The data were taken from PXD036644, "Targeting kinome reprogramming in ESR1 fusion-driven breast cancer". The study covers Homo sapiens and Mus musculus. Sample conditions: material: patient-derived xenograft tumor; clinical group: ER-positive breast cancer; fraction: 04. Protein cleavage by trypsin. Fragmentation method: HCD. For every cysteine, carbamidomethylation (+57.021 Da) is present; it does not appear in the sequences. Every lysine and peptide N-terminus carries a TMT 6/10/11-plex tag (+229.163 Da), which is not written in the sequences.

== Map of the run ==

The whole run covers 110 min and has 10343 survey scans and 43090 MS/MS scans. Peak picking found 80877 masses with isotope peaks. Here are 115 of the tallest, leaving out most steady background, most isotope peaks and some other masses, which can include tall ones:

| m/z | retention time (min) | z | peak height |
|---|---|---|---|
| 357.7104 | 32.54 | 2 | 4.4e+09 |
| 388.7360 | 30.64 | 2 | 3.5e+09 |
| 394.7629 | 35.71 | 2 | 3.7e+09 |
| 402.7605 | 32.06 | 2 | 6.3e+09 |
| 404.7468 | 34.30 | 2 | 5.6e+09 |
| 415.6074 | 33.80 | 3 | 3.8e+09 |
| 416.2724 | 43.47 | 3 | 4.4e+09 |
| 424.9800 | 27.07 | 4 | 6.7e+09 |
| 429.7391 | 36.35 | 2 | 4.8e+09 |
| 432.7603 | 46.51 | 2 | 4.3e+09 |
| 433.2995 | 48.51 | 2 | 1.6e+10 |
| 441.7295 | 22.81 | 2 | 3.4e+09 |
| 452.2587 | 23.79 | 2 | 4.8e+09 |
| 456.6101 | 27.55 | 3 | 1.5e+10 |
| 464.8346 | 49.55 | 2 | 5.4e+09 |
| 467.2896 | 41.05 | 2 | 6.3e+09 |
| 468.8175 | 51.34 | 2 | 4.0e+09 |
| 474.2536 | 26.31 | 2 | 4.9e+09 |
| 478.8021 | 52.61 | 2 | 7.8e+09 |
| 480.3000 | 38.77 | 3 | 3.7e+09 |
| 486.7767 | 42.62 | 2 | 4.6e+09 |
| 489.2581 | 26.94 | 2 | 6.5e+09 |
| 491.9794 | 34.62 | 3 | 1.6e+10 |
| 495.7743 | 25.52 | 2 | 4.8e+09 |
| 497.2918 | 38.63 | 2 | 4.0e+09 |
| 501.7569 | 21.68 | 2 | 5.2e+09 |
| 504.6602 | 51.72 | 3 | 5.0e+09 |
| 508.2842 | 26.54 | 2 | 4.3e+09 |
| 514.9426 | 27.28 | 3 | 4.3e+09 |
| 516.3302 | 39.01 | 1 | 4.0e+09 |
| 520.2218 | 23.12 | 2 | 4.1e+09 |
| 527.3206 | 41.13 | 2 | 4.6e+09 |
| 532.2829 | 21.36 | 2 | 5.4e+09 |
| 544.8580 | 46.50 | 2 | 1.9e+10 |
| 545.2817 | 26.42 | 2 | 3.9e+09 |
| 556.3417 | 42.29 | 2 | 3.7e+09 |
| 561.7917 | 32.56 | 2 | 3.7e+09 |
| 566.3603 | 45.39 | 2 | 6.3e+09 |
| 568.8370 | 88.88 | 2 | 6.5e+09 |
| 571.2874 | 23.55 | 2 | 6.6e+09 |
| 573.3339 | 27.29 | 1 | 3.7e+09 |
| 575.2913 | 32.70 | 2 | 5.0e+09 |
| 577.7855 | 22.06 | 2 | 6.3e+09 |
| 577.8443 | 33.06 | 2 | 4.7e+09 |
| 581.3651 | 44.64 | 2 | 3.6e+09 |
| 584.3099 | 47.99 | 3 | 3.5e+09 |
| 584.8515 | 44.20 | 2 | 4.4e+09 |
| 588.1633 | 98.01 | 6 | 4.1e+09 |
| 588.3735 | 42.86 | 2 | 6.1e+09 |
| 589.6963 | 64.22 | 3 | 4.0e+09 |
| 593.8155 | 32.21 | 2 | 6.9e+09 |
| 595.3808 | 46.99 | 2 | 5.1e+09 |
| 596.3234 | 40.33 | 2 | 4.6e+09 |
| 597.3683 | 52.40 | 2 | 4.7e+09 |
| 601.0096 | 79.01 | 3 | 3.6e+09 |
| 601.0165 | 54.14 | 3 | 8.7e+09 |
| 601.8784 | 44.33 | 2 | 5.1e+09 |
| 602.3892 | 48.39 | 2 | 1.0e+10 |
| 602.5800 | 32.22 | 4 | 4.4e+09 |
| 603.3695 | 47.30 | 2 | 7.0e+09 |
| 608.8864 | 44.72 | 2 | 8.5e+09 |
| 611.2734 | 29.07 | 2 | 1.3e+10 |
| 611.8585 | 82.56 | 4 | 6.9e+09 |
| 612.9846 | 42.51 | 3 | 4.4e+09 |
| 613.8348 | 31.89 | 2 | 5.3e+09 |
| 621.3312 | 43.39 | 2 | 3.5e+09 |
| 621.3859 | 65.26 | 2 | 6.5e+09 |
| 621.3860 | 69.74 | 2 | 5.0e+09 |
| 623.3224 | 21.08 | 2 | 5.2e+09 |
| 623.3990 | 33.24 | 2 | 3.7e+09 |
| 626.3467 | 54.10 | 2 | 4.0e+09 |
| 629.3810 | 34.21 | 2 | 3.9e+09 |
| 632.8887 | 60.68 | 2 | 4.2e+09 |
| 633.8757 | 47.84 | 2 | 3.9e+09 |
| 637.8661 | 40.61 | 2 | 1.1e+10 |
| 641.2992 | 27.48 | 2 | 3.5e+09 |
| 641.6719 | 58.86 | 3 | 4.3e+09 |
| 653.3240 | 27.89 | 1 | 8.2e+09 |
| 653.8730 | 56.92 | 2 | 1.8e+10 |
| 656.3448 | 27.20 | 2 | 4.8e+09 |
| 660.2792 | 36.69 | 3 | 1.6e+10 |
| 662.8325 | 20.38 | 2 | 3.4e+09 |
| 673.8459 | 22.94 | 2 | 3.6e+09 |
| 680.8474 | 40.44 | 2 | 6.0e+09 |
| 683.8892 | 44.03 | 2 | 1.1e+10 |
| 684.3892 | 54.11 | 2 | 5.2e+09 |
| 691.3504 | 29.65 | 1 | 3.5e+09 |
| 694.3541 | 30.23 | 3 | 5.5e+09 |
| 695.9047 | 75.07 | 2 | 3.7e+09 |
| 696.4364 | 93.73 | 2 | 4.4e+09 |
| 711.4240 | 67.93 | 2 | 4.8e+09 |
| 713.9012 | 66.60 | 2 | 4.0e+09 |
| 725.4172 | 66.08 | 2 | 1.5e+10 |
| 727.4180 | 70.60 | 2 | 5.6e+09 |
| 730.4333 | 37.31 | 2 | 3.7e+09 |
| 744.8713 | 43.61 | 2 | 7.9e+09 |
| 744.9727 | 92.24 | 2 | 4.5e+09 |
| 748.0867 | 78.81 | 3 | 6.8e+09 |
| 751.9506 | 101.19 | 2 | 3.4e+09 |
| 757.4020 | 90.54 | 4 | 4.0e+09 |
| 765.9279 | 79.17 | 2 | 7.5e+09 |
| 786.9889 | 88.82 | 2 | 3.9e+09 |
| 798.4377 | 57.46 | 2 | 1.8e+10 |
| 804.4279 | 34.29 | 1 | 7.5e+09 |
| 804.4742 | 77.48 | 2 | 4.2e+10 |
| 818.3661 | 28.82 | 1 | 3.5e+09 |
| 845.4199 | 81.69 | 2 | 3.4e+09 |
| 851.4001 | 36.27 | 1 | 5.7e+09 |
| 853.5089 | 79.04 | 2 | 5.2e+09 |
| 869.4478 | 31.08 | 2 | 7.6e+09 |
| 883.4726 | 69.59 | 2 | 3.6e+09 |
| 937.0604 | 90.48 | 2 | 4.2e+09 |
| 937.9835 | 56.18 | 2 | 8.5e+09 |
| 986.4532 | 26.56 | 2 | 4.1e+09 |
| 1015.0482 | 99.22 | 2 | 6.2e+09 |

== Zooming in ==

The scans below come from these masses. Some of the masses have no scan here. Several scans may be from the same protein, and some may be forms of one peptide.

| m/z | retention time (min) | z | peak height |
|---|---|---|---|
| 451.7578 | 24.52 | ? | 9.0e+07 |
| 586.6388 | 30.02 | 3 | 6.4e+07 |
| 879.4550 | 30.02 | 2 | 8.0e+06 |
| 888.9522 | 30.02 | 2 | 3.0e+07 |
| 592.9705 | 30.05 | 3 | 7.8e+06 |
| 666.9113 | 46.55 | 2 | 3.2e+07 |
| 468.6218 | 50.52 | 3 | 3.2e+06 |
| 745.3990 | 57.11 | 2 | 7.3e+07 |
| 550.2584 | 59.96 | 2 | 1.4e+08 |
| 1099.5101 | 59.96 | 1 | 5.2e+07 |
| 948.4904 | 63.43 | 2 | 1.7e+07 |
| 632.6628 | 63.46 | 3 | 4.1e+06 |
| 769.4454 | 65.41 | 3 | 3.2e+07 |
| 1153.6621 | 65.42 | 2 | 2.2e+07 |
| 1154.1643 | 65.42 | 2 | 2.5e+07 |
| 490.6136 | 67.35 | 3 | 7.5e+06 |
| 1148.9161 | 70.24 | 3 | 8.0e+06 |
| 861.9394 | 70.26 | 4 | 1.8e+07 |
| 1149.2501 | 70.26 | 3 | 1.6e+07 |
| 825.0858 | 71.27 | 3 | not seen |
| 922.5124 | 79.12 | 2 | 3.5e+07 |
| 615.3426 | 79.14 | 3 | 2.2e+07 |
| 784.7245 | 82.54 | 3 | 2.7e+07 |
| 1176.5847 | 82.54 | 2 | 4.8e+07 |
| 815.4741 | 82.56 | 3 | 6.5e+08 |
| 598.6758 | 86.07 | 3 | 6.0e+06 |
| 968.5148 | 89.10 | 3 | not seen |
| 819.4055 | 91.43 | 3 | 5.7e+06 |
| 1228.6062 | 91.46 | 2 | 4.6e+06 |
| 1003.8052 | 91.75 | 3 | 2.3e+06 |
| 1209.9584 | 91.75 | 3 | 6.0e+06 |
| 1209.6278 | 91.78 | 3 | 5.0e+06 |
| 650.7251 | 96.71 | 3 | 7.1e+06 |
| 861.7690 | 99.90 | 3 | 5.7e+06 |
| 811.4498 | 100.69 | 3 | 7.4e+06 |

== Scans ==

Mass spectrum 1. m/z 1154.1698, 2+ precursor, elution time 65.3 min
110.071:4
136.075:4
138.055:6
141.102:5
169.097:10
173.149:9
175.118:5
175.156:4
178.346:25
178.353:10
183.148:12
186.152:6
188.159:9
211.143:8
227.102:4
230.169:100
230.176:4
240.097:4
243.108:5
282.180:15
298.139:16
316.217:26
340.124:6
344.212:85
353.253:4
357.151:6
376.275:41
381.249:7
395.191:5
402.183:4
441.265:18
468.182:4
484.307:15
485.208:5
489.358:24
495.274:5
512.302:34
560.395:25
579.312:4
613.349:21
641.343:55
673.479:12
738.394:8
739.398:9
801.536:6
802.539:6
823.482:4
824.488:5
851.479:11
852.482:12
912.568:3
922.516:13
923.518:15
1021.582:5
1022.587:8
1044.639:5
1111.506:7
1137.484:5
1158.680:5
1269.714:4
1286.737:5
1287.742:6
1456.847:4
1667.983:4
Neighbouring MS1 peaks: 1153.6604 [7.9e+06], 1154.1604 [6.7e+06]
Plausible peptides:
  NPAEPIAVQNN(+0.98)QQLALK	0.45
  NPAEPIAVQNNQ(+0.98)QLALK	0.25
  NPAEPIAVQN(+0.98)NQQLALK	0.10
Protein: Integrator complex subunit 7 (INTS7, Q9NVH2, Homo sapiens)
Peak annotations for the leading candidate:
  141.10 int PA-CO
  169.10 int PA
  183.15 int PI-CO
  211.14 int PI
  227.10 int EP
  230.17 tag ion
  243.11 int QN
  282.18 int PIA
  298.14 int PAE
  316.22 a1
  344.21 b1
  376.28 y1
  381.25 int PIAV
  395.19 int PAEP
  441.27 b2
  484.31 a3
  489.36 y2
  495.27 b3-NH3
  512.30 b3
  560.40 y3
  579.31 int PAEPIA
  613.35 a4
  641.34 b4
  673.48 y4
  738.39 b5
  801.54 y5
  802.54 y5 M+1
  823.48 a6
  851.48 b6
  912.57 y6-NH3
  922.52 b7
  923.52 b7 M+1
  1021.58 b8

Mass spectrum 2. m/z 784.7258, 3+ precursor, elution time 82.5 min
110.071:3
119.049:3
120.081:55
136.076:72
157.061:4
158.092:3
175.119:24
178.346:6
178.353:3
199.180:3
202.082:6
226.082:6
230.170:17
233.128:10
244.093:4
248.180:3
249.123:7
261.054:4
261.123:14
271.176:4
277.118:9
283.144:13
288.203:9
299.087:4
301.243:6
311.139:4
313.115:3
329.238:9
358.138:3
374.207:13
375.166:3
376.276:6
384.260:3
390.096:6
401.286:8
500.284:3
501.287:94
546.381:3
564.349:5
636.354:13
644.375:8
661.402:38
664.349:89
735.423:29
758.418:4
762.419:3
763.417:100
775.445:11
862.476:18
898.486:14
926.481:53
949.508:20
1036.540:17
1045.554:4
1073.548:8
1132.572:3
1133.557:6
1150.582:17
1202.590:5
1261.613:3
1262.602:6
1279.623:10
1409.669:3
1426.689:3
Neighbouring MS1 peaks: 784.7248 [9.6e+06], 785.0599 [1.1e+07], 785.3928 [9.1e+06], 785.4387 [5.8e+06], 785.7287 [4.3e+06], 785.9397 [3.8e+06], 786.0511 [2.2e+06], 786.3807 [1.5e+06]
Plausible peptides:
  VGDYVYFENSSSNPYLIR	0.99
Protein: Metastasis-associated protein MTA1 (Mta1, Q8K4B0, Mus musculus) (or a close relative)
Peak annotations:
  120.08 immonium F
  136.08 immonium Y
  158.09 y1-NH3
  175.12 y1
  202.08 int NS
  226.08 int EN-H2O
  230.17 tag ion
  233.13 int PY-CO
  244.09 int EN
  249.12 int FE-CO
  261.12 int PY
  271.18 y2-NH3
  277.12 int FE
  283.14 int YF-CO
  288.20 y2
  301.24 a1
  311.14 int YF
  329.24 b1
  374.21 int PYL
  375.17 int NPY
  384.26 y3-NH3
  401.29 y3
  501.29 b3
  564.35 y4
  636.35 a4
  644.38 y5-NH3
  661.40 y5
  664.35 b4
  735.42 a5
  758.42 y6-NH3
  763.42 b5
  775.45 y6
  862.48 y7
  898.49 a6
  926.48 b6
  949.51 y8
  1036.54 y9
  1045.55 a7
  1073.55 b7
  1132.57 y10-H2O
  1133.56 y10-NH3
  1150.58 y10
  1202.59 b8
  1261.61 y11-H2O
  1262.60 y11-NH3
  1279.62 y11
  1409.67 y12-NH3
  1426.69 y12

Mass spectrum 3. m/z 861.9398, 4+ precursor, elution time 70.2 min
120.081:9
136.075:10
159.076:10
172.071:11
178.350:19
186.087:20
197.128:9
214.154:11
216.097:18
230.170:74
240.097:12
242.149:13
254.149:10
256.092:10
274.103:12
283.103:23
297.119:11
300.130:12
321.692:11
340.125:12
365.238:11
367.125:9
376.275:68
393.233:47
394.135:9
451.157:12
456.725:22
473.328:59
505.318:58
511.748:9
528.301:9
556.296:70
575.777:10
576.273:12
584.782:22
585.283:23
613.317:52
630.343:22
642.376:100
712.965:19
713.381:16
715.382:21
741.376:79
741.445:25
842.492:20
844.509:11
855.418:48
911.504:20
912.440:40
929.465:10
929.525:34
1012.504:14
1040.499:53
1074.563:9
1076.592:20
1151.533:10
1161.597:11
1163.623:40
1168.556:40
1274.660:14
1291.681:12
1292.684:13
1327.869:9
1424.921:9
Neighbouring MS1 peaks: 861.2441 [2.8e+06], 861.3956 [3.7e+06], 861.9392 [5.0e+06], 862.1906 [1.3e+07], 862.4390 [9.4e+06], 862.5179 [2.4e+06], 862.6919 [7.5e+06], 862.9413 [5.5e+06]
Plausible peptides:
  YYGQNGQQILSASQDGTLQSFSTVHEK	0.99
Protein: WD repeat-containing protein 36 (WDR36, Q8NI36, Homo sapiens)
Peak annotations:
  120.08 immonium F
  136.08 immonium Y
  159.08 int SA
  172.07 int NG
  186.09 int GQ
  214.15 int QI-CO
  216.10 int SQ
  230.17 tag ion
  242.15 int QI
  256.09 int DGT-H2O
  274.10 int DGT
  300.13 int GQN
  321.69 y3(2+)
  365.24 a1
  376.28 y1
  393.23 b1
  505.32 y2
  528.30 a2
  556.30 b2
  613.32 b3
  642.38 y3
  713.38 a4
  741.38 b4
  741.45 y4
  842.49 y5
  855.42 b5
  912.44 b6
  929.53 y6
  1012.50 a7
  1040.50 b7
  1076.59 y7
  1151.53 b8-NH3
  1163.62 y8
  1168.56 b8
  1274.66 y9-NH3
  1291.68 y9
  1292.68 y9 M+1

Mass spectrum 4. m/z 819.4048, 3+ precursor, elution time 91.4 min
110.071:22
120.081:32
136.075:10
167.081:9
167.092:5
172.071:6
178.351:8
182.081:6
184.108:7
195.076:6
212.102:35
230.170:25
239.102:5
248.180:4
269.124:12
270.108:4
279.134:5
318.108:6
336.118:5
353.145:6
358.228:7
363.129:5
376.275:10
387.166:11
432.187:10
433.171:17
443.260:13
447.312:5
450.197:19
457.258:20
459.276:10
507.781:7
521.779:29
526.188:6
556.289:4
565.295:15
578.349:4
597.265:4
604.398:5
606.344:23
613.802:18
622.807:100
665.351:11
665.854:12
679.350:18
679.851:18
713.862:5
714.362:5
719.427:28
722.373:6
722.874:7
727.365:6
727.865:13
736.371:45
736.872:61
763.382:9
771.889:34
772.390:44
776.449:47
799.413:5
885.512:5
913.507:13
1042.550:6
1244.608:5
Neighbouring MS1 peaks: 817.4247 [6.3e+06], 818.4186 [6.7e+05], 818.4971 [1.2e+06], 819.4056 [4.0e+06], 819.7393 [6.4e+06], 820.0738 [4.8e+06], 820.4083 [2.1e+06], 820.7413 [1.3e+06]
Plausible peptides:
  QTFIGHESDINAVAFFPNGY	0.99
Protein: Guanine nucleotide-binding protein G(I)/G(S)/G(T) subunit beta-2 (GNB2, P62879, Homo sapiens)
Peak annotations:
  110.07 immonium H
  120.08 immonium F
  136.08 immonium Y
  172.07 int NG
  182.08 y1
  184.11 int PN-CO
  212.10 int PN
  230.17 tag ion
  239.10 y2
  269.12 int PNG
  336.12 y3-NH3
  353.15 y3
  358.23 b1
  432.19 y4-H2O
  433.17 y4-NH3
  450.20 y4
  457.26 b6(2+)
  459.28 b2
  521.78 b7(2+)
  556.29 b8-H2O(2+)
  565.30 b8(2+)
  578.35 a3
  597.27 y5
  606.34 b3
  613.80 b9-H2O(2+)
  622.81 b9(2+)
  679.35 b10(2+)
  679.85 b10(2+) M+1
  719.43 b4
  727.37 b11-H2O(2+)
  727.87 b11-NH3(2+)
  736.37 b11(2+)
  736.87 b11(2+) M+1
  763.38 b12-NH3(2+)
  771.89 b12(2+)
  772.39 b12(2+) M+1
  776.45 b5
  885.51 a6
  913.51 b6
  1042.55 b7
  1244.61 b9

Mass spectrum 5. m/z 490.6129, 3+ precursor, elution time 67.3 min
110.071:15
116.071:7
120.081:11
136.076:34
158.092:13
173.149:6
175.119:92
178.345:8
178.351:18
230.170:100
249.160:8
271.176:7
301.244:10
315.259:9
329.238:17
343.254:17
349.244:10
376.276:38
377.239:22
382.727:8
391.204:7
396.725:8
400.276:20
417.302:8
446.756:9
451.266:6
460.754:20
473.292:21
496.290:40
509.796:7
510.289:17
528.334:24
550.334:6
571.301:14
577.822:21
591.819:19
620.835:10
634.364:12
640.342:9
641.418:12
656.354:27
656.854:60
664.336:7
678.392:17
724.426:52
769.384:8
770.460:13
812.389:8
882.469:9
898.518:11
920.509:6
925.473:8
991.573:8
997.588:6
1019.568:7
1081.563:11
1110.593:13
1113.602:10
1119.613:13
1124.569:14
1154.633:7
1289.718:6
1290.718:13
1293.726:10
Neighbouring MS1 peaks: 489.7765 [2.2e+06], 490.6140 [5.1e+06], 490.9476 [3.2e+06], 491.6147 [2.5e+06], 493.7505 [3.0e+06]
Plausible peptides:
  VAQLEQVYIR and a sodium ion in place of a proton (+21.982 Da), position not fixed by the fragments	0.90
Protein: Small nuclear ribonucleoprotein Sm D3 (SNRPD3, P62318, Homo sapiens)
Peak annotations:
  136.08 immonium Y
  158.09 y1-NH3
  175.12 y1
  230.17 tag ion
  271.18 y2-NH3
  301.24 a1
  329.24 b1
  400.28 b2
  451.27 y3
  528.33 b3
  550.33 y4
  571.30 y9(2+)
  641.42 b4
  678.39 y5
  812.39 y6-NH3
  920.51 b6
  925.47 y7-NH3
  991.57 a7
  1019.57 b7
  1124.57 y9-NH3

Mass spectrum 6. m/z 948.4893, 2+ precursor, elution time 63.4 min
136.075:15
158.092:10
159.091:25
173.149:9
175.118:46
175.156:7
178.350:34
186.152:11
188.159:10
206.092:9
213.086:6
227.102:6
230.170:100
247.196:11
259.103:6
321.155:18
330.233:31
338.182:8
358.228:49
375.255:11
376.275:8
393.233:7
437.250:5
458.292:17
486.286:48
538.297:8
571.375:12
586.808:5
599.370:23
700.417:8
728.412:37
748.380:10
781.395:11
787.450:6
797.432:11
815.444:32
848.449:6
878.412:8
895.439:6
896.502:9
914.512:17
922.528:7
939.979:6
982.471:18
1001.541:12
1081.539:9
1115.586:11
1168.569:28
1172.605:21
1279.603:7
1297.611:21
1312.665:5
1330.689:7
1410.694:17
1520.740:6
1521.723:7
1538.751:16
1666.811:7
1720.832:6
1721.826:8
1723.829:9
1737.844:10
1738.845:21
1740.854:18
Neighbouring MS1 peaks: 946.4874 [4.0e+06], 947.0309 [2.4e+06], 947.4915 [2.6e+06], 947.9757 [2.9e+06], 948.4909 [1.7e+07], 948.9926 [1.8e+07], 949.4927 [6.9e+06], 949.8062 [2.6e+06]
Plausible peptides:
  QQLESVSNGWTVYR	0.99
Protein: Integrator complex subunit 7 (INTS7, Q9NVH2, Homo sapiens)
Peak annotations:
  136.08 immonium Y
  158.09 y1-NH3
  159.09 immonium W
  175.12 y1
  230.17 tag ion
  259.10 int SNG
  321.16 y2-NH3
  330.23 a1
  338.18 y2
  358.23 b1
  437.25 y3
  458.29 a2
  486.29 b2
  538.30 y4
  571.38 a3
  599.37 b3
  700.42 a4
  728.41 b4
  781.40 y6
  787.45 a5
  797.43 b5-H2O
  815.44 b5
  878.41 y7-NH3
  895.44 y7
  896.50 b6-H2O
  914.51 b6
  939.98 prec-NH3(2+)
  982.47 y8
  1001.54 b7
  1081.54 y9
  1115.59 b8
  1168.57 y10
  1172.61 b9
  1279.60 y11-H2O
  1297.61 y11
  1410.69 y12
  1520.74 y13-H2O
  1521.72 y13-NH3
  1538.75 y13

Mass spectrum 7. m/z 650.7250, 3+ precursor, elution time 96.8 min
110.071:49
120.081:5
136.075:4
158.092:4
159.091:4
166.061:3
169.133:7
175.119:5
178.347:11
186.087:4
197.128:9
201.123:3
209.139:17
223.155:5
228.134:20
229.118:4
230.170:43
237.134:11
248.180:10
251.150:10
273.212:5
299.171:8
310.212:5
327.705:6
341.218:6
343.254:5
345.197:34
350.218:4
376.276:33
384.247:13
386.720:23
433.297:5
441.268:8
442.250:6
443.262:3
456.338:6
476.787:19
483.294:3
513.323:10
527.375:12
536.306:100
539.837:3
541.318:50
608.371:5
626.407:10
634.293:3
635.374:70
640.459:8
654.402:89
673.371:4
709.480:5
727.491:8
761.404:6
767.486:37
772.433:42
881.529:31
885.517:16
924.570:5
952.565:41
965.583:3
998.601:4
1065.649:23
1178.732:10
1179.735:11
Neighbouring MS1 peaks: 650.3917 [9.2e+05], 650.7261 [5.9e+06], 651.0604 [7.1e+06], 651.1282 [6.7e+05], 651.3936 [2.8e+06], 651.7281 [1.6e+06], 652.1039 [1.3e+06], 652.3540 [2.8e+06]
Plausible peptides:
  DPVILNALLHVCK	0.99
Protein: VPS35 endosomal protein-sorting factor-like (VPS35L, Q7Z3J2, Homo sapiens)
Peak annotations:
  110.07 immonium H
  158.09 int NA-CO
  169.13 int PV-CO
  186.09 int NA
  197.13 int PV
  209.14 int HV-CO
  223.16 int LH-CO
  228.13 int LN
  230.17 tag ion
  237.13 int HV
  251.15 int LH
  299.17 int LNA
  310.21 int PVI
  341.22 int ILN
  345.20 b1
  350.22 int LHV
  376.28 y1
  386.72 y4(2+)
  442.25 b2
  443.26 y5(2+)
  513.32 a3
  536.31 y2
  541.32 b3
  626.41 a4
  635.37 y3
  654.40 b4
  767.49 b5
  772.43 y4
  881.53 b6
  885.52 y5
  924.57 a7
  952.57 b7
  998.60 y6
  1065.65 b8
  1178.73 b9
  1179.74 b9 M+1

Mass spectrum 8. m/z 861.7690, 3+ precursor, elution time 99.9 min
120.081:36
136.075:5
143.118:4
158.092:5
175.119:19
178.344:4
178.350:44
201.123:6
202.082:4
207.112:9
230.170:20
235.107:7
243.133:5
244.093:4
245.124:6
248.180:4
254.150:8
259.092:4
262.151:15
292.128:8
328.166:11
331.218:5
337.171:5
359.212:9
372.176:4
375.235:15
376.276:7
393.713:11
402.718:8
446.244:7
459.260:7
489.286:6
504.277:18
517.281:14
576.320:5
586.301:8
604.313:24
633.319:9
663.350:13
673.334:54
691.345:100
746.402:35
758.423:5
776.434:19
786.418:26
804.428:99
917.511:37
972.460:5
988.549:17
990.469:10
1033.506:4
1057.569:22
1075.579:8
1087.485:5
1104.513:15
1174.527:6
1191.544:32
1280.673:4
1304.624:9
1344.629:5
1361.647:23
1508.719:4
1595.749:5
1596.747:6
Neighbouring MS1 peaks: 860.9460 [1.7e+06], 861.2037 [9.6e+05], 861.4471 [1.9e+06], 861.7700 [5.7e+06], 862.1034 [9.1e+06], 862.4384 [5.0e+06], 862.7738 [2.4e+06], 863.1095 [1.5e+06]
Plausible peptides:
  ESASSILASFGLSNEDLEELSR	0.99
Protein: Zinc finger protein 638 (ZNF638, Q14966, Homo sapiens)
Peak annotations:
  120.08 immonium F
  158.09 y1-NH3
  175.12 y1
  201.12 int SI
  202.08 int SN
  207.11 int SF-CO
  230.17 tag ion
  235.11 int SF
  243.13 int LE
  244.09 int NE
  245.12 y2-NH3
  259.09 int EE
  262.15 y2
  292.13 int SFG
  331.22 a1
  359.21 b1
  372.18 int LEE
  375.24 y3
  446.24 b2
  489.29 a3
  504.28 y4
  517.28 b3
  576.32 a4
  586.30 b4-H2O
  604.31 b4
  633.32 y5
  663.35 a5
  673.33 b5-H2O
  691.35 b5
  746.40 y6
  776.43 a6
  786.42 b6-H2O
  804.43 b6
  917.51 b7
  972.46 y8-H2O
  988.55 b8
  990.47 y8
  1057.57 b9-H2O
  1075.58 b9
  1087.49 y9-NH3
  1104.51 y9
  1174.53 y10-NH3
  1191.54 y10
  1304.62 y11
  1344.63 y12-NH3
  1361.65 y12
  1508.72 y13
  1595.75 y14
  1596.75 y14 M+1

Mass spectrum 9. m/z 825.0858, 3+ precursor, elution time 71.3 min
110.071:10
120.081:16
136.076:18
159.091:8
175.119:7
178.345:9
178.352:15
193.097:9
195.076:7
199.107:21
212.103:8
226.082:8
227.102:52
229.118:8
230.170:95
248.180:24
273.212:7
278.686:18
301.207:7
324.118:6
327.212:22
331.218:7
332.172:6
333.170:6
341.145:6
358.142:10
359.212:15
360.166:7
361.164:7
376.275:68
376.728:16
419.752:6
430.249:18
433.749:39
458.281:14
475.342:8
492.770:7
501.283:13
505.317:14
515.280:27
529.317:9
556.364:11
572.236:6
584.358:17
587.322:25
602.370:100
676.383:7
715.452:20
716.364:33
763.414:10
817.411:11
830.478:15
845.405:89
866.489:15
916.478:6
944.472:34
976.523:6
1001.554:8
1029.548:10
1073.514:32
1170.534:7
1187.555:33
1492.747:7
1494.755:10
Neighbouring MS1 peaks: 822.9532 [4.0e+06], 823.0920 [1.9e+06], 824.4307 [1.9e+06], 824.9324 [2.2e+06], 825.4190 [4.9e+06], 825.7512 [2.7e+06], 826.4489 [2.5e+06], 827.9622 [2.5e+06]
Plausible peptides:
  EVEEEVENPEMVDLPEK	0.99
Protein: Metastasis-associated protein MTA1 (Mta1, Q8K4B0, Mus musculus)
Peak annotations:
  199.11 int PE-CO
  212.10 int NP
  227.10 int PE
  229.12 int VE
  230.17 tag ion
  331.22 a1
  341.15 int ENP
  358.14 int PEM
  359.21 b1
  376.28 y1
  458.28 b2
  505.32 y2
  572.24 int PEMVD
  584.36 y3-H2O
  587.32 b3
  602.37 y3
  715.45 y4
  716.36 b4
  817.41 a5
  830.48 y5
  845.41 b5
  916.48 a6
  944.47 b6
  1073.51 b7
  1170.53 b8-NH3
  1187.56 b8

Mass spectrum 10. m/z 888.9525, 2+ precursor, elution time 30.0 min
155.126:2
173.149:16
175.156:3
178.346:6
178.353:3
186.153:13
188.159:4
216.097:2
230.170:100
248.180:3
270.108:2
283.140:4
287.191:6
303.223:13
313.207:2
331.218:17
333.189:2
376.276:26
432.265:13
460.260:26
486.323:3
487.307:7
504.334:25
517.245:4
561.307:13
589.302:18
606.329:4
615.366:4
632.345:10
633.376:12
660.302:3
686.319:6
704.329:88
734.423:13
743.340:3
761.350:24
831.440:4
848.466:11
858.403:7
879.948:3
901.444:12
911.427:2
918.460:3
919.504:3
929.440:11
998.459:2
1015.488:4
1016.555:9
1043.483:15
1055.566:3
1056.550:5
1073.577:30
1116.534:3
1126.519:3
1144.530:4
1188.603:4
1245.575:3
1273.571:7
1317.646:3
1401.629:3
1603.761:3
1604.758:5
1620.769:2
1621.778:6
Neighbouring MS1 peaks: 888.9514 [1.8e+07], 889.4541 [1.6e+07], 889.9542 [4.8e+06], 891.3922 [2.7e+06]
Plausible peptides:
  TEEDGPANTEQK	0.99
Protein: Zinc finger and SCAN domain-containing protein 18 (ZSCAN18, Q8TBC5, Homo sapiens)
Peak annotations:
  216.10 int NT
  230.17 tag ion
  270.11 int DGP
  283.14 int PAN
  303.22 a1
  331.22 b1
  376.28 y1
  432.27 a2
  460.26 b2
  486.32 y2-H2O
  487.31 y2-NH3
  504.33 y2
  561.31 a3
  589.30 b3
  615.37 y3-H2O
  633.38 y3
  686.32 b4-H2O
  704.33 b4
  734.42 y4
  743.34 b5-H2O
  761.35 b5
  831.44 y5-NH3
  848.47 y5
  858.40 b6
  879.95 prec-H2O(2+)
  901.44 a7
  911.43 b7-H2O
  919.50 y6
  929.44 b7
  1015.49 a8
  1016.56 y7
  1043.48 b8
  1055.57 y8-H2O
  1056.55 y8-NH3
  1073.58 y8
  1116.53 a9
  1126.52 b9-H2O
  1144.53 b9
  1188.60 y9
  1245.58 a10
  1273.57 b10
  1317.65 y10
  1401.63 b11

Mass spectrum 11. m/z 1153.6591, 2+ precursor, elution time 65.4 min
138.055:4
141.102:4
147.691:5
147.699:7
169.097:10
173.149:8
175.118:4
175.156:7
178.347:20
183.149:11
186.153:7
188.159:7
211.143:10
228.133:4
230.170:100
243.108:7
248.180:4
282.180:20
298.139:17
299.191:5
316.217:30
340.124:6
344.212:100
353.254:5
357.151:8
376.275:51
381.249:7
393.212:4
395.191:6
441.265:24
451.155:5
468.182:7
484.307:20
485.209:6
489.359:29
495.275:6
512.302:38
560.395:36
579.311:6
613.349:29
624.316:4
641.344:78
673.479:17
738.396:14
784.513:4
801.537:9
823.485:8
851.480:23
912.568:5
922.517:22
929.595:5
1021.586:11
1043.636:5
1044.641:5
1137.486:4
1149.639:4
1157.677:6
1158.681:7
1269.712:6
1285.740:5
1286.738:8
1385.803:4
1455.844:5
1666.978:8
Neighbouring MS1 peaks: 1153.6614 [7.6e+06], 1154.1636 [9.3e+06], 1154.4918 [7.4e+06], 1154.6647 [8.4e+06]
Plausible peptides:
  NPAEPIAVQNNQQLALK	0.99
Protein: Integrator complex subunit 7 (INTS7, Q9NVH2, Homo sapiens)
Peak annotations:
  141.10 int PA-CO
  169.10 int PA
  183.15 int PI-CO
  211.14 int PI
  228.13 int VQ
  230.17 tag ion
  243.11 int QN
  282.18 int PIA
  298.14 int PAE
  316.22 a1
  344.21 b1
  357.15 int QNN
  376.28 y1
  381.25 int PIAV
  395.19 int PAEP
  441.27 b2
  484.31 a3
  485.21 int QNNQ
  489.36 y2
  495.28 b3-NH3
  512.30 b3
  560.40 y3
  579.31 int PAEPIA
  613.35 a4
  624.32 b4-NH3
  641.34 b4
  673.48 y4
  738.40 b5
  784.51 y5-NH3
  801.54 y5
  823.49 a6
  851.48 b6
  912.57 y6-NH3
  922.52 b7
  929.60 y6
  1021.59 b8
  1043.64 y7
  1044.64 y7 M+1
  1149.64 b9
  1157.68 y8
  1158.68 y8 M+1
  1285.74 y9
  1455.84 y11

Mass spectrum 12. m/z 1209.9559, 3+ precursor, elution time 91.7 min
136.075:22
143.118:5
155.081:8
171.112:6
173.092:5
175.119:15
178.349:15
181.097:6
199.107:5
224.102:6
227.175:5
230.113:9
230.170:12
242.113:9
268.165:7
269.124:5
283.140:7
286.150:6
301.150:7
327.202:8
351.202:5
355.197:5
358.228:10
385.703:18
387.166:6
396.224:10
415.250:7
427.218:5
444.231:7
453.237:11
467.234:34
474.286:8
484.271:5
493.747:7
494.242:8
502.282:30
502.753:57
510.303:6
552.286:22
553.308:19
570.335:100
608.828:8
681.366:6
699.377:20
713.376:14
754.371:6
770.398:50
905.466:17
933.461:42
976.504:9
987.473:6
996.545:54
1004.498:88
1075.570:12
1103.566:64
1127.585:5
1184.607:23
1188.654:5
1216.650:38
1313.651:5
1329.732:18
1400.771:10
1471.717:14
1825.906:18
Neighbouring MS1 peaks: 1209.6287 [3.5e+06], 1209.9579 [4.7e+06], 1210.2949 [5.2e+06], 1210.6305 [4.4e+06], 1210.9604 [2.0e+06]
Plausible peptides:
  QGSPNGYAVLLATQATPSGLGTEGMPTVEPGLQR via the M+1 peak	0.85
  QGSPNGYAVLLATQ(+0.98)ATPSGLGTEGMPTVEPGLQR	0.10
Protein: Putative RNA-binding protein 15B (RBM15B, Q8NDT2, Homo sapiens)
Peak annotations for the leading candidate:
  136.08 immonium Y
  143.12 int AV-CO
  155.08 int PG
  171.11 int AV
  173.09 int AT
  175.12 y1
  181.10 int TP-H2O
  199.11 int TP
  224.10 int GSP-H2O
  227.18 int LL
  230.11 int TQ
  230.17 tag ion
  242.11 int GSP
  268.17 int PGL
  269.12 int PNG
  283.14 int ATQ-H2O
  286.15 y2-NH3
  301.15 int ATQ
  355.20 int PSGL
  358.23 b1
  387.17 int GMPT
  396.22 int PGLQ
  415.25 b2
  427.22 int PTVE
  474.29 a3
  484.27 b3-H2O
  502.28 b3
  553.31 y5-NH3
  570.34 y5
  681.37 y6-H2O
  699.38 y6
  713.38 b5
  770.40 b6
  905.47 a7
  933.46 b7
  976.50 a8
  987.47 b8-NH3
  996.55 y9
  1004.50 b8
  1075.57 a9
  1103.57 b9
  1127.59 y10
  1184.61 y11
  1188.65 a10
  1216.65 b10
  1313.65 y12
  1329.73 b11
  1400.77 b12
  1471.72 y14
  1825.91 y18

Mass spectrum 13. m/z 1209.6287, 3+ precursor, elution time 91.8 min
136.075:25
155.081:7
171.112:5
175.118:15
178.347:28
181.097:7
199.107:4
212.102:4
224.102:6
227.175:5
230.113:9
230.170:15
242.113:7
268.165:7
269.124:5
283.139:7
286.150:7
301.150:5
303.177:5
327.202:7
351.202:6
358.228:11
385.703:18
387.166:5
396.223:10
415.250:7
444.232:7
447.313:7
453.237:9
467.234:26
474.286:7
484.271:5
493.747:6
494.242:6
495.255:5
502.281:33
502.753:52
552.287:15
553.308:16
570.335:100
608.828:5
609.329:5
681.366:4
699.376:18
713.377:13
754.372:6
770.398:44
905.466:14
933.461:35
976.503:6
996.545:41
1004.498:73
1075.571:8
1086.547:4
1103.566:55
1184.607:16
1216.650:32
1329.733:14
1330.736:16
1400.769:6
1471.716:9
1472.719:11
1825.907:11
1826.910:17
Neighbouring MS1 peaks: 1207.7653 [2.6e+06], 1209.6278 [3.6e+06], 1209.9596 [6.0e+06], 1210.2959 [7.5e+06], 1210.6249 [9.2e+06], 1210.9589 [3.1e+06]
Plausible peptides:
  QGSPNGYAVLLATQATPSGLGTEGMPTVEPGLQR	0.99
Protein: Putative RNA-binding protein 15B (RBM15B, Q8NDT2, Homo sapiens)
Peak annotations:
  136.08 immonium Y
  155.08 int PG
  171.11 int AV
  175.12 y1
  181.10 int TP-H2O
  199.11 int TP
  212.10 int PN
  224.10 int GSP-H2O
  227.18 int LL
  230.11 int TQ
  230.17 tag ion
  242.11 int GSP
  268.17 int PGL
  269.12 int PNG
  283.14 int ATQ-H2O
  286.15 y2-NH3
  301.15 int ATQ
  303.18 y2
  358.23 b1
  387.17 int GMPT
  396.22 int PGLQ
  415.25 b2
  474.29 a3
  484.27 b3-H2O
  502.28 b3
  553.31 y5-NH3
  570.34 y5
  681.37 y6-H2O
  699.38 y6
  713.38 b5
  770.40 b6
  905.47 a7
  933.46 b7
  976.50 a8
  996.55 y9
  1004.50 b8
  1075.57 a9
  1086.55 b9-NH3
  1103.57 b9
  1184.61 y11
  1216.65 b10
  1329.73 b11
  1330.74 b11 M+1
  1400.77 b12
  1471.72 y14
  1472.72 y14 M+1
  1825.91 y18
  1826.91 y18 M+1

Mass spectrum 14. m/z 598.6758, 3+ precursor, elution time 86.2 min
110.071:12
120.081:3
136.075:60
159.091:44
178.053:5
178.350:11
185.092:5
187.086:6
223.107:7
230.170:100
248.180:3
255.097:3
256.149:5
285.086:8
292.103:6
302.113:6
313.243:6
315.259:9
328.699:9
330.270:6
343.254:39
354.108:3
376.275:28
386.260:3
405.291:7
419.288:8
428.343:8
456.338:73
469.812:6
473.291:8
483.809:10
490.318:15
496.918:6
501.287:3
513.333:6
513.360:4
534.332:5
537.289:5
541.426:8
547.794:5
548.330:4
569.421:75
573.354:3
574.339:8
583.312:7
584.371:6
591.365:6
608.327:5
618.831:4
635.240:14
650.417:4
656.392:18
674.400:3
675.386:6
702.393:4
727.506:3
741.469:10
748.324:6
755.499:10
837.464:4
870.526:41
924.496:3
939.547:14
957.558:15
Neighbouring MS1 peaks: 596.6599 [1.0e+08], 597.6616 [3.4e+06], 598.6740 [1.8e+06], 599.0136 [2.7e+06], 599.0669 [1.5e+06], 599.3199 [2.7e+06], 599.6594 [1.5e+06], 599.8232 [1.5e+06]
Plausible peptides:
  LIIWDSYT(-18.01)TNK	0.90
Protein: Guanine nucleotide-binding protein G(I)/G(S)/G(T) subunit beta-2 (GNB2, P62879, Homo sapiens) (or a close relative)
Peak annotations:
  136.08 immonium Y
  159.09 immonium W
  185.09 int T(-18.01)T
  230.17 tag ion
  302.11 int WD
  315.26 a1
  328.70 y4-H2O(2+)
  343.25 b1
  376.28 y1
  428.34 a2
  456.34 b2
  473.29 y2-NH3
  490.32 y2
  541.43 a3
  569.42 b3
  573.35 y3-H2O
  574.34 y3-NH3
  591.37 y3
  656.39 y4-H2O
  674.40 y4
  727.51 a4
  755.50 b4
  837.46 y5
  870.53 b5
  924.50 y6
  939.55 b6-H2O
  957.56 b6

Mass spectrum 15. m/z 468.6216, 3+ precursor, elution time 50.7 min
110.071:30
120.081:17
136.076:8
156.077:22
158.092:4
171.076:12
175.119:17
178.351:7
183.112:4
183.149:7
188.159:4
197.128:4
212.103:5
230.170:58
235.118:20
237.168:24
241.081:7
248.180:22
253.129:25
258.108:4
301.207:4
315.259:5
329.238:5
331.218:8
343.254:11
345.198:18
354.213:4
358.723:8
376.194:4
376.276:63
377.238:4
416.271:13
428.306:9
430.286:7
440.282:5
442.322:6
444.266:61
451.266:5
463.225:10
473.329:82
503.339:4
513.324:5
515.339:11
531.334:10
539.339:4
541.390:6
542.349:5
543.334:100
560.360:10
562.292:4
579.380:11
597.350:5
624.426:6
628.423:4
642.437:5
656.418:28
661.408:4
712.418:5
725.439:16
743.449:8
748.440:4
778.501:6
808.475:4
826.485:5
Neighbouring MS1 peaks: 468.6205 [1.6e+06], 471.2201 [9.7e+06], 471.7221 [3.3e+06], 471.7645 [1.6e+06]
Plausible peptides:
  DVVLSTSPK	0.99
Protein: Ubiquitin carboxyl-terminal hydrolase 36 (USP36, Q9P275, Homo sapiens)
Peak annotations:
  230.17 tag ion
  237.17 y2(2+)
  345.20 b1
  376.28 y1
  416.27 a2
  444.27 b2
  473.33 y2
  515.34 a3
  542.35 y3-H2O
  543.33 b3
  560.36 y3
  628.42 a4
  656.42 b4
  661.41 y4
  725.44 b5-H2O
  743.45 b5
  748.44 y5
  826.49 b6-H2O

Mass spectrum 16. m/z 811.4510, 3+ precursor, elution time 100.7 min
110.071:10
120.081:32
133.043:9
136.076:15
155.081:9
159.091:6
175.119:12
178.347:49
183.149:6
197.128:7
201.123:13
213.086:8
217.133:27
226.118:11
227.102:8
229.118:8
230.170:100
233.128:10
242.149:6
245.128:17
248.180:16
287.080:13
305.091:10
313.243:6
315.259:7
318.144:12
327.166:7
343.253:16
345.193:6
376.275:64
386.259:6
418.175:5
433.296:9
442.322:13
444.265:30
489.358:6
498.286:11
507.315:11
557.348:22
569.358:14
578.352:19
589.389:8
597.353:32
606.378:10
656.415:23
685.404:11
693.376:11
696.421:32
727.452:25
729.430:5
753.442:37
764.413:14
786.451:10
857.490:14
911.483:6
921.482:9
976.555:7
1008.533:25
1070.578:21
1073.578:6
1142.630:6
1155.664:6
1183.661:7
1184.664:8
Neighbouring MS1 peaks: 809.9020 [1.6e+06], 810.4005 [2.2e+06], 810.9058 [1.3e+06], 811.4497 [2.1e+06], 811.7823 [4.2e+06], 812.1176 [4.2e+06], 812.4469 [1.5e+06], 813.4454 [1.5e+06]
Plausible peptides:
  GPNVVGPYGLLQPFADAMK	0.50
  GPNVVGPYGILQPFADAMK	0.50
Protein: NADH-ubiquinone oxidoreductase chain 1 (MT-ND1, P03886, Homo sapiens)
Peak annotations for the leading candidate:
  120.08 immonium F
  136.08 immonium Y
  230.17 tag ion
  318.14 int GPY
  376.28 y1
  498.29 b3
  507.32 y2
  569.36 a4
  578.35 y3
  597.35 b4
  693.38 y4
  696.42 b5
  753.44 b6
  764.41 y5
  911.48 y6
  1008.53 y7
  1070.58 b9
  1073.58 y18(2+)
  1155.66 a10
  1183.66 b10
  1184.66 b10 M+1

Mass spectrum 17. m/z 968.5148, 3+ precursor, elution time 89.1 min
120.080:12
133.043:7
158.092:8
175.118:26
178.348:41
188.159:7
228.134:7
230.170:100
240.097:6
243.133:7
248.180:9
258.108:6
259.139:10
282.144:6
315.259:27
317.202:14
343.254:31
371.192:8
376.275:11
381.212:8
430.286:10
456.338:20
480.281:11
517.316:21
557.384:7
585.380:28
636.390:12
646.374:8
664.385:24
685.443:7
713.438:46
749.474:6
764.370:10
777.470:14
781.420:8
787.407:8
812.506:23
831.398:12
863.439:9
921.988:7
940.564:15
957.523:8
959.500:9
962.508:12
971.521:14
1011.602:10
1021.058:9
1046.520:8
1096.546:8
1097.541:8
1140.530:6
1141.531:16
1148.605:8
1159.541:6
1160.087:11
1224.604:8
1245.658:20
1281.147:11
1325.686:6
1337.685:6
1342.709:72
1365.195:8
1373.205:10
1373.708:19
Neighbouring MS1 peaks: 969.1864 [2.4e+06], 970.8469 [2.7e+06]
Plausible peptides:
  LLEQVQACFSRPPSVVVSCAGITR	0.99
Protein: (3R)-3-hydroxyacyl-CoA dehydrogenase (Hsd17b8, A0A068BEQ2, Mus musculus)
Peak annotations:
  120.08 immonium F
  133.04 immonium C(cam)
  158.09 y1-NH3
  175.12 y1
  228.13 int QV
  230.17 tag ion
  240.10 int EQ-H2O
  243.13 int LE
  258.11 int EQ
  259.14 y2-NH3
  282.14 int PPS
  315.26 a1
  343.25 b1
  371.19 int LEQ
  381.21 int PPSV
  456.34 b2
  480.28 int PPSVV
  557.38 a3
  585.38 b3
  685.44 a4
  713.44 b4
  764.37 y7
  781.42 b11(2+)
  812.51 b5
  863.44 y8
  921.99 b14(2+)
  940.56 b6
  962.51 y9
  971.52 b15(2+)
  1011.60 b7
  1021.06 b16(2+)
  1046.52 y19(2+)
  1148.61 y11
  1160.09 y21(2+)
  1224.60 y22(2+)
  1245.66 y12
  1281.15 y23(2+)
  1325.69 y13-NH3
  1342.71 y13

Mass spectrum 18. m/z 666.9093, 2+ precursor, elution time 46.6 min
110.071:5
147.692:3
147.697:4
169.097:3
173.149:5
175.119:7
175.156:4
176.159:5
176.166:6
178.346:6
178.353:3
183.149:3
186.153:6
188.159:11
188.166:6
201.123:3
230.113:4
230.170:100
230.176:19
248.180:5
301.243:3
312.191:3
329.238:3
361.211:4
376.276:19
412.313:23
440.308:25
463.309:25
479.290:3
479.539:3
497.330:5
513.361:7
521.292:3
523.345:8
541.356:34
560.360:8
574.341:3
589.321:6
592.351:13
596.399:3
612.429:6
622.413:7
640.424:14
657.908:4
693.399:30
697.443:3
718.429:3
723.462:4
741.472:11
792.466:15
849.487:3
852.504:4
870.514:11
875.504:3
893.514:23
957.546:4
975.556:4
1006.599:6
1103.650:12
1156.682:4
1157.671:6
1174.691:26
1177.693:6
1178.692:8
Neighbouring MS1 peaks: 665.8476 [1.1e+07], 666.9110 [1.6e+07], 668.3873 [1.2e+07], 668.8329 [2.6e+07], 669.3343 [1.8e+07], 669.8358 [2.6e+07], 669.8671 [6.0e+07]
Plausible peptides:
  PITVTESK	0.99
Protein: VPS35 endosomal protein-sorting factor-like (VPS35L, Q7Z3J2, Homo sapiens)
Peak annotations:
  201.12 int TV
  230.17 tag ion
  376.28 y1
  412.31 a2
  440.31 b2
  463.31 y2
  513.36 a3
  523.35 b3-H2O
  541.36 b3
  574.34 y3-H2O
  592.35 y3
  612.43 a4
  622.41 b4-H2O
  640.42 b4
  657.91 prec-H2O(2+)
  693.40 y4
  723.46 b5-H2O
  741.47 b5
  792.47 y5
  852.50 b6-H2O
  870.51 b6
  875.50 y6-H2O
  893.51 y6
  957.55 b7
  1006.60 y7

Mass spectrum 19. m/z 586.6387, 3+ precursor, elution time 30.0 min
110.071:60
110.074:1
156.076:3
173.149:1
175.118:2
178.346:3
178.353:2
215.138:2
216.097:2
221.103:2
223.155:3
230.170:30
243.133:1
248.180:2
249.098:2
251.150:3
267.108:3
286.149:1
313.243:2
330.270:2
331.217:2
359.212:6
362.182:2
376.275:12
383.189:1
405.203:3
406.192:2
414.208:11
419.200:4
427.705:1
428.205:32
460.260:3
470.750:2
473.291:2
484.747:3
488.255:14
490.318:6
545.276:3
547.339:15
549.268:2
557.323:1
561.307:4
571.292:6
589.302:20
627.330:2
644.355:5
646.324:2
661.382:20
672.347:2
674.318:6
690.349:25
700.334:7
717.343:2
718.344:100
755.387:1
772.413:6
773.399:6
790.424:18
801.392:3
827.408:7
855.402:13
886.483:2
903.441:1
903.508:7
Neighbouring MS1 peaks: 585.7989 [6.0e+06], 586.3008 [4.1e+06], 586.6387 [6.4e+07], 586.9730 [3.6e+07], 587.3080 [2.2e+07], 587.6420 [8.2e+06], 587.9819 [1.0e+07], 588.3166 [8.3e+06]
Plausible peptides:
  EETEHLENGNK	0.99
Protein: Erbin (ERBIN, Q96RT1, Homo sapiens)
Peak annotations:
  110.07 immonium H
  215.14 int LE-CO
  223.16 int HL-CO
  230.17 tag ion
  243.13 int LE
  249.10 int EH-H2O
  251.15 int HL
  267.11 int EH
  331.22 a1
  359.21 b1
  376.28 y1
  419.20 b5-H2O(2+)
  428.21 b5(2+)
  460.26 a2
  473.29 y2-NH3
  484.75 b6(2+)
  488.26 b2
  490.32 y2
  547.34 y3
  549.27 b7(2+)
  561.31 a3
  571.29 b3-H2O
  589.30 b3
  644.36 y4-NH3
  661.38 y4
  690.35 a4
  700.33 b4-H2O
  718.34 b4
  772.41 y5-H2O
  773.40 y5-NH3
  790.42 y5
  827.41 a5
  855.40 b5
  886.48 y6-NH3
  903.51 y6

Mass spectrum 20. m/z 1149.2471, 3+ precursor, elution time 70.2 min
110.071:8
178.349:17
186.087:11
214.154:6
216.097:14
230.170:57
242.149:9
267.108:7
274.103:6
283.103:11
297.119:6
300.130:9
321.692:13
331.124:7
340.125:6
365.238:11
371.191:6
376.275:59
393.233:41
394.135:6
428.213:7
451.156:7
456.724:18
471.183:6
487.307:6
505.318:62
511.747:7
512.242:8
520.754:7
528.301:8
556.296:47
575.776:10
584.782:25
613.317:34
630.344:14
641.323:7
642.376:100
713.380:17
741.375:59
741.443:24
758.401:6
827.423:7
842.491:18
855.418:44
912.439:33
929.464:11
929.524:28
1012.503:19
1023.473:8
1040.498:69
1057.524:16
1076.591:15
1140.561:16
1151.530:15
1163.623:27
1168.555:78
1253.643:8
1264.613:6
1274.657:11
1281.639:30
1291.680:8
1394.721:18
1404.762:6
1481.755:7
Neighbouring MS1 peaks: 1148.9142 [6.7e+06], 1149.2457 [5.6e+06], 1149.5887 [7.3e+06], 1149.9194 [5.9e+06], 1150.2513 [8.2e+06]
Plausible peptides:
  YYGQNGQQILSASQDGTLQSFSTVHEK via the M+1 peak	0.75
  YYGQNGQQILSASQ(+0.98)DGTLQSFSTVHEK	0.25
Protein: WD repeat-containing protein 36 (WDR36, Q8NI36, Homo sapiens)
Peak annotations for the leading candidate:
  110.07 immonium H
  186.09 int GQ
  214.15 int QI-CO
  216.10 int SQ
  230.17 tag ion
  242.15 int QI
  267.11 int HE
  274.10 int DGT
  300.13 int GQN
  321.69 y3(2+)
  331.12 int SQD
  365.24 a1
  376.28 y1
  393.23 b1
  487.31 y2-H2O
  505.32 y2
  528.30 a2
  556.30 b2
  613.32 b3
  642.38 y3
  713.38 a4
  741.38 b4
  741.44 y4
  827.42 a5
  842.49 y5
  855.42 b5
  912.44 b6
  929.52 y6
  1012.50 a7
  1023.47 b7-NH3
  1040.50 b7
  1076.59 y7
  1140.56 a8
  1151.53 b8-NH3
  1163.62 y8
  1168.56 b8
  1253.64 a9
  1264.61 b9-NH3
  1274.66 y9-NH3
  1281.64 b9
  1291.68 y9
  1394.72 b10
  1404.76 y10
  1481.76 b11

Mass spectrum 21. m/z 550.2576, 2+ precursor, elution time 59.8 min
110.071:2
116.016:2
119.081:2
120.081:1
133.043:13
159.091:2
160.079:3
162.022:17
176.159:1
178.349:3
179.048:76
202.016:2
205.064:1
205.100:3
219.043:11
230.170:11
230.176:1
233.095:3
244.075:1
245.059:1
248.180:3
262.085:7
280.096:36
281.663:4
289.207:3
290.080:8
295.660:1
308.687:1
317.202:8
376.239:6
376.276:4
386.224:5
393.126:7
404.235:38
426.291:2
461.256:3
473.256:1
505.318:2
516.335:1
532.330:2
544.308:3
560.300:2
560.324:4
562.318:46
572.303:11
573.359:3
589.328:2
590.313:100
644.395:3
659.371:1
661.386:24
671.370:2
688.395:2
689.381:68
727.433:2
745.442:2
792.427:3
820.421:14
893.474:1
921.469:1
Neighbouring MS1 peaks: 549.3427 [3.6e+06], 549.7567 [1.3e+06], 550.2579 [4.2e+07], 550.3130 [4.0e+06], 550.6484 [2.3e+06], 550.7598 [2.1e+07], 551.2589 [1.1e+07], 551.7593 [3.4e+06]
Plausible peptides:
  SSWVMTC	0.99
Protein: Guanine nucleotide-binding protein G(I)/G(S)/G(T) subunit beta-2 (GNB2, P62879, Homo sapiens) (or a close relative)
Peak annotations:
  133.04 immonium C(cam)
  159.09 immonium W
  179.05 y1
  205.10 int MT-CO
  230.17 tag ion
  233.10 int MT
  262.09 y2-H2O
  280.10 y2
  289.21 a1
  317.20 b1
  376.24 a2
  386.22 b2-H2O
  393.13 y3-H2O
  404.24 b2
  562.32 a3
  572.30 b3-H2O
  590.31 b3
  661.39 a4
  671.37 b4-H2O
  689.38 b4
  792.43 a5
  820.42 b5
  893.47 a6
  921.47 b6

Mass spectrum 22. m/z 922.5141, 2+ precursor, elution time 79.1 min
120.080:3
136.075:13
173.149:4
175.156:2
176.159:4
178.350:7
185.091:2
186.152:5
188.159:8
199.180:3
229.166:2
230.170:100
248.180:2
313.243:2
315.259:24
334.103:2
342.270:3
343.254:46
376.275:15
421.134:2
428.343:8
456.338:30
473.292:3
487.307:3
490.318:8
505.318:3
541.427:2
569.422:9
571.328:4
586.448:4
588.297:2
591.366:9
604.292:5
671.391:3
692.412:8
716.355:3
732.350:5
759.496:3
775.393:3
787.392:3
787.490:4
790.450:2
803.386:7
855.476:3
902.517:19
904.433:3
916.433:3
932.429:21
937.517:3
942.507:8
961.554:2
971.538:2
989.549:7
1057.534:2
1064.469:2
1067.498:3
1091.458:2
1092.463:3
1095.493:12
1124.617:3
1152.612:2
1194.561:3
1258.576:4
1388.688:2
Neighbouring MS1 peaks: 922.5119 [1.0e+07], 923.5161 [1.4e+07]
Compared with scan 14, the neutral mass is about 50.01 Da heavier. The peaks in common include scan 14's b1, b2, b3, y1, y2 and y3.
Plausible peptides:
  LIIW(+31.99)DSYTTNK	0.90
Protein: Guanine nucleotide-binding protein G(I)/G(S)/G(T) subunit beta-2 (GNB2, P62879, Homo sapiens) (or a close relative)
Peak annotations:
  136.08 immonium Y
  230.17 tag ion
  315.26 a1
  334.10 int W(+31.99)D
  343.25 b1
  376.28 y1
  421.13 int W(+31.99)DS
  428.34 a2
  456.34 b2
  473.29 y2-NH3
  490.32 y2
  541.43 a3
  569.42 b3
  591.37 y3
  692.41 y4
  759.50 a4
  787.49 b4
  855.48 y5
  902.52 b5
  942.51 y6
  961.55 a6
  971.54 b6-H2O
  989.55 b6
  1057.53 y7
  1124.62 a7
  1152.61 b7
  1258.58 y8-NH3
  1388.69 y9

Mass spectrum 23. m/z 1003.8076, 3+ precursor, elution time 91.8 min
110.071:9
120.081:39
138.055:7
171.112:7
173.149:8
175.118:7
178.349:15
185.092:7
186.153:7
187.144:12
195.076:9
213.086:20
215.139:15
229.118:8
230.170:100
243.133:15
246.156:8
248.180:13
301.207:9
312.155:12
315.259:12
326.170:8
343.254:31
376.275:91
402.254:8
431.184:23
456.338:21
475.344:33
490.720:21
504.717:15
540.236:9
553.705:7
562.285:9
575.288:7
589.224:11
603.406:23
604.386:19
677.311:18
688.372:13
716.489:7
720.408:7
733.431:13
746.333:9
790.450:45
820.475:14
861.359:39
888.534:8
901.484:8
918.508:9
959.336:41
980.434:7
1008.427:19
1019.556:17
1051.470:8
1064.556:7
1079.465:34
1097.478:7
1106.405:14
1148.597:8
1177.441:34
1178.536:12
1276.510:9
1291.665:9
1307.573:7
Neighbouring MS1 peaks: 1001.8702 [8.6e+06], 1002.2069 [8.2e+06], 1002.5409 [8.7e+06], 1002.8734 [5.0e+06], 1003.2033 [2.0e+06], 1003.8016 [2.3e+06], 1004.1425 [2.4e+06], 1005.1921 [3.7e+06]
Plausible peptides:
  ATCDS(+79.97)DFAVETLELETQGEEVK	0.99
Protein: Zinc finger protein 638 (ZNF638, Q14966, Homo sapiens)
Peak annotations:
  120.08 immonium F
  171.11 int AV
  187.14 int TL-CO
  215.14 int TL
  229.12 int VE
  230.17 tag ion
  243.13 int LE
  301.21 b1
  376.28 y1
  402.25 b2
  475.34 y2
  562.29 b3
  604.39 y3
  677.31 b4
  733.43 y4
  746.33 b5-H3PO4
  790.45 y5
  861.36 b6-H3PO4
  901.48 y6-NH3
  918.51 y6
  959.34 b6
  1008.43 b7-H3PO4
  1019.56 y7
  1079.47 b8-H3PO4
  1106.41 b7
  1148.60 y8
  1177.44 b8
  1178.54 b9-H3PO4
  1276.51 b9
  1307.57 b10-H3PO4

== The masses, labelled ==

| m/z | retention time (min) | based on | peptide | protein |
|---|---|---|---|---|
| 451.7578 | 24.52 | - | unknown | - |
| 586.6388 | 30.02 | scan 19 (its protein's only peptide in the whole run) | EETEHLENGNK | ERBIN (rests on one peptide) |
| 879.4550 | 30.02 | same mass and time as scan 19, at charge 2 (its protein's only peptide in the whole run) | EETEHLENGNK | ERBIN (rests on one peptide) |
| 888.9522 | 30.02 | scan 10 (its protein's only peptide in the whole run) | TEEDGPANTEQK | ZSCAN18 (rests on one peptide) |
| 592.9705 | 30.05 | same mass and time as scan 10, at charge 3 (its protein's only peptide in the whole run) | TEEDGPANTEQK | ZSCAN18 (rests on one peptide) |
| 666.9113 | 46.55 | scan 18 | PITVTESK | VPS35L |
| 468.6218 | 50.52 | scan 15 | DVVLSTSPK | USP36 |
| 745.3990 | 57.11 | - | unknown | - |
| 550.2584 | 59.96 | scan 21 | SSWVMTC | GNB2 (or a close relative) |
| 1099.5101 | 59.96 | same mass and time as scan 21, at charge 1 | SSWVMTC | GNB2 (or a close relative) |
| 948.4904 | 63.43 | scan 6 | QQLESVSNGWTVYR | INTS7 |
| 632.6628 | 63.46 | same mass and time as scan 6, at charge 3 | QQLESVSNGWTVYR | INTS7 |
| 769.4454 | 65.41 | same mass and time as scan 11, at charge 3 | NPAEPIAVQNNQQLALK | INTS7 |
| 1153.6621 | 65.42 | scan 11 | NPAEPIAVQNNQQLALK | INTS7 |
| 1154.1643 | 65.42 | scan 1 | NPAEPIAVQNN(+0.98)QQLALK (uncertain) | INTS7 |
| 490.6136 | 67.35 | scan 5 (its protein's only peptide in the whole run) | VAQLEQVYIR, carrying a sodium ion in place of a proton (+21.982 Da) at an undetermined site | SNRPD3 (rests on one peptide) |
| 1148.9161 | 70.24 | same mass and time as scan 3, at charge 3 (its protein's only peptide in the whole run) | YYGQNGQQILSASQDGTLQSFSTVHEK | WDR36 (rests on one peptide) |
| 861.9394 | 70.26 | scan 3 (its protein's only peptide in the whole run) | YYGQNGQQILSASQDGTLQSFSTVHEK | WDR36 (rests on one peptide) |
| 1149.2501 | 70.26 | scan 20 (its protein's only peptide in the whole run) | YYGQNGQQILSASQDGTLQSFSTVHEK via the M+1 peak (uncertain) | WDR36 (rests on one peptide) |
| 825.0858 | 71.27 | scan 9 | EVEEEVENPEMVDLPEK | Mta1 |
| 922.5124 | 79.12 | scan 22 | LIIW(+31.99)DSYTTNK | GNB2 (or a close relative) |
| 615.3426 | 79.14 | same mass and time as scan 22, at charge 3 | LIIW(+31.99)DSYTTNK | GNB2 (or a close relative) |
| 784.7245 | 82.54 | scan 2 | VGDYVYFENSSSNPYLIR | Mta1 (or a close relative) |
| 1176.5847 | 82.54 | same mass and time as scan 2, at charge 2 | VGDYVYFENSSSNPYLIR | Mta1 (or a close relative) |
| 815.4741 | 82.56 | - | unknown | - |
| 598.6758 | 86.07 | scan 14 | LIIWDSYT(-18.01)TNK | GNB2 (or a close relative) |
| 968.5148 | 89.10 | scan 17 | LLEQVQACFSRPPSVVVSCAGITR | Hsd17b8 |
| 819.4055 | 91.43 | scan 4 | QTFIGHESDINAVAFFPNGY | GNB2 |
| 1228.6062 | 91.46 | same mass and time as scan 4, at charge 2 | QTFIGHESDINAVAFFPNGY | GNB2 |
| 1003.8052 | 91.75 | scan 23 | ATCDS(+79.97)DFAVETLELETQGEEVK | ZNF638 |
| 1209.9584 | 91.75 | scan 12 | QGSPNGYAVLLATQATPSGLGTEGMPTVEPGLQR via the M+1 peak | RBM15B |
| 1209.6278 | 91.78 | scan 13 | QGSPNGYAVLLATQATPSGLGTEGMPTVEPGLQR | RBM15B |
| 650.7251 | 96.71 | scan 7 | DPVILNALLHVCK | VPS35L |
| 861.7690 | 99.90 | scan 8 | ESASSILASFGLSNEDLEELSR | ZNF638 |
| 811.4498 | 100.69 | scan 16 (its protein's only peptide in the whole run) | GPNVVGPYGLLQPFADAMK (I or L uncertain) | MT-ND1 (rests on one peptide) |

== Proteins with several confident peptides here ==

- Scans 1, 6 and 11: 2 peptides of Integrator complex subunit 7 (INTS7, Q9NVH2, Homo sapiens). These scans cover residues 515-528 and 814-830 of its 962 residues.
- Scans 2 and 9: 2 peptides of Metastasis-associated protein MTA1 (Mta1, Q8K4B0, Mus musculus). These scans cover residues 8-25 and 82-98 of its 715 residues. 1 of the peptides could also come from a close relative.
- Scans 4, 14, 21 and 22: 3 peptides of Guanine nucleotide-binding protein G(I)/G(S)/G(T) subunit beta-2 (GNB2, P62879, Homo sapiens). These scans cover residues 79-89, 97-103 and 220-239 of its 340 residues. 2 of the peptides could also come from a close relative.
- Scans 7 and 18: 2 peptides of VPS35 endosomal protein-sorting factor-like (VPS35L, Q7Z3J2, Homo sapiens). These scans cover residues 37-44 and 603-615 of its 963 residues.
- Scans 8 and 23: 2 peptides of Zinc finger protein 638 (ZNF638, Q14966, Homo sapiens). These scans cover residues 138-159 and 1154-1175 of its 1978 residues.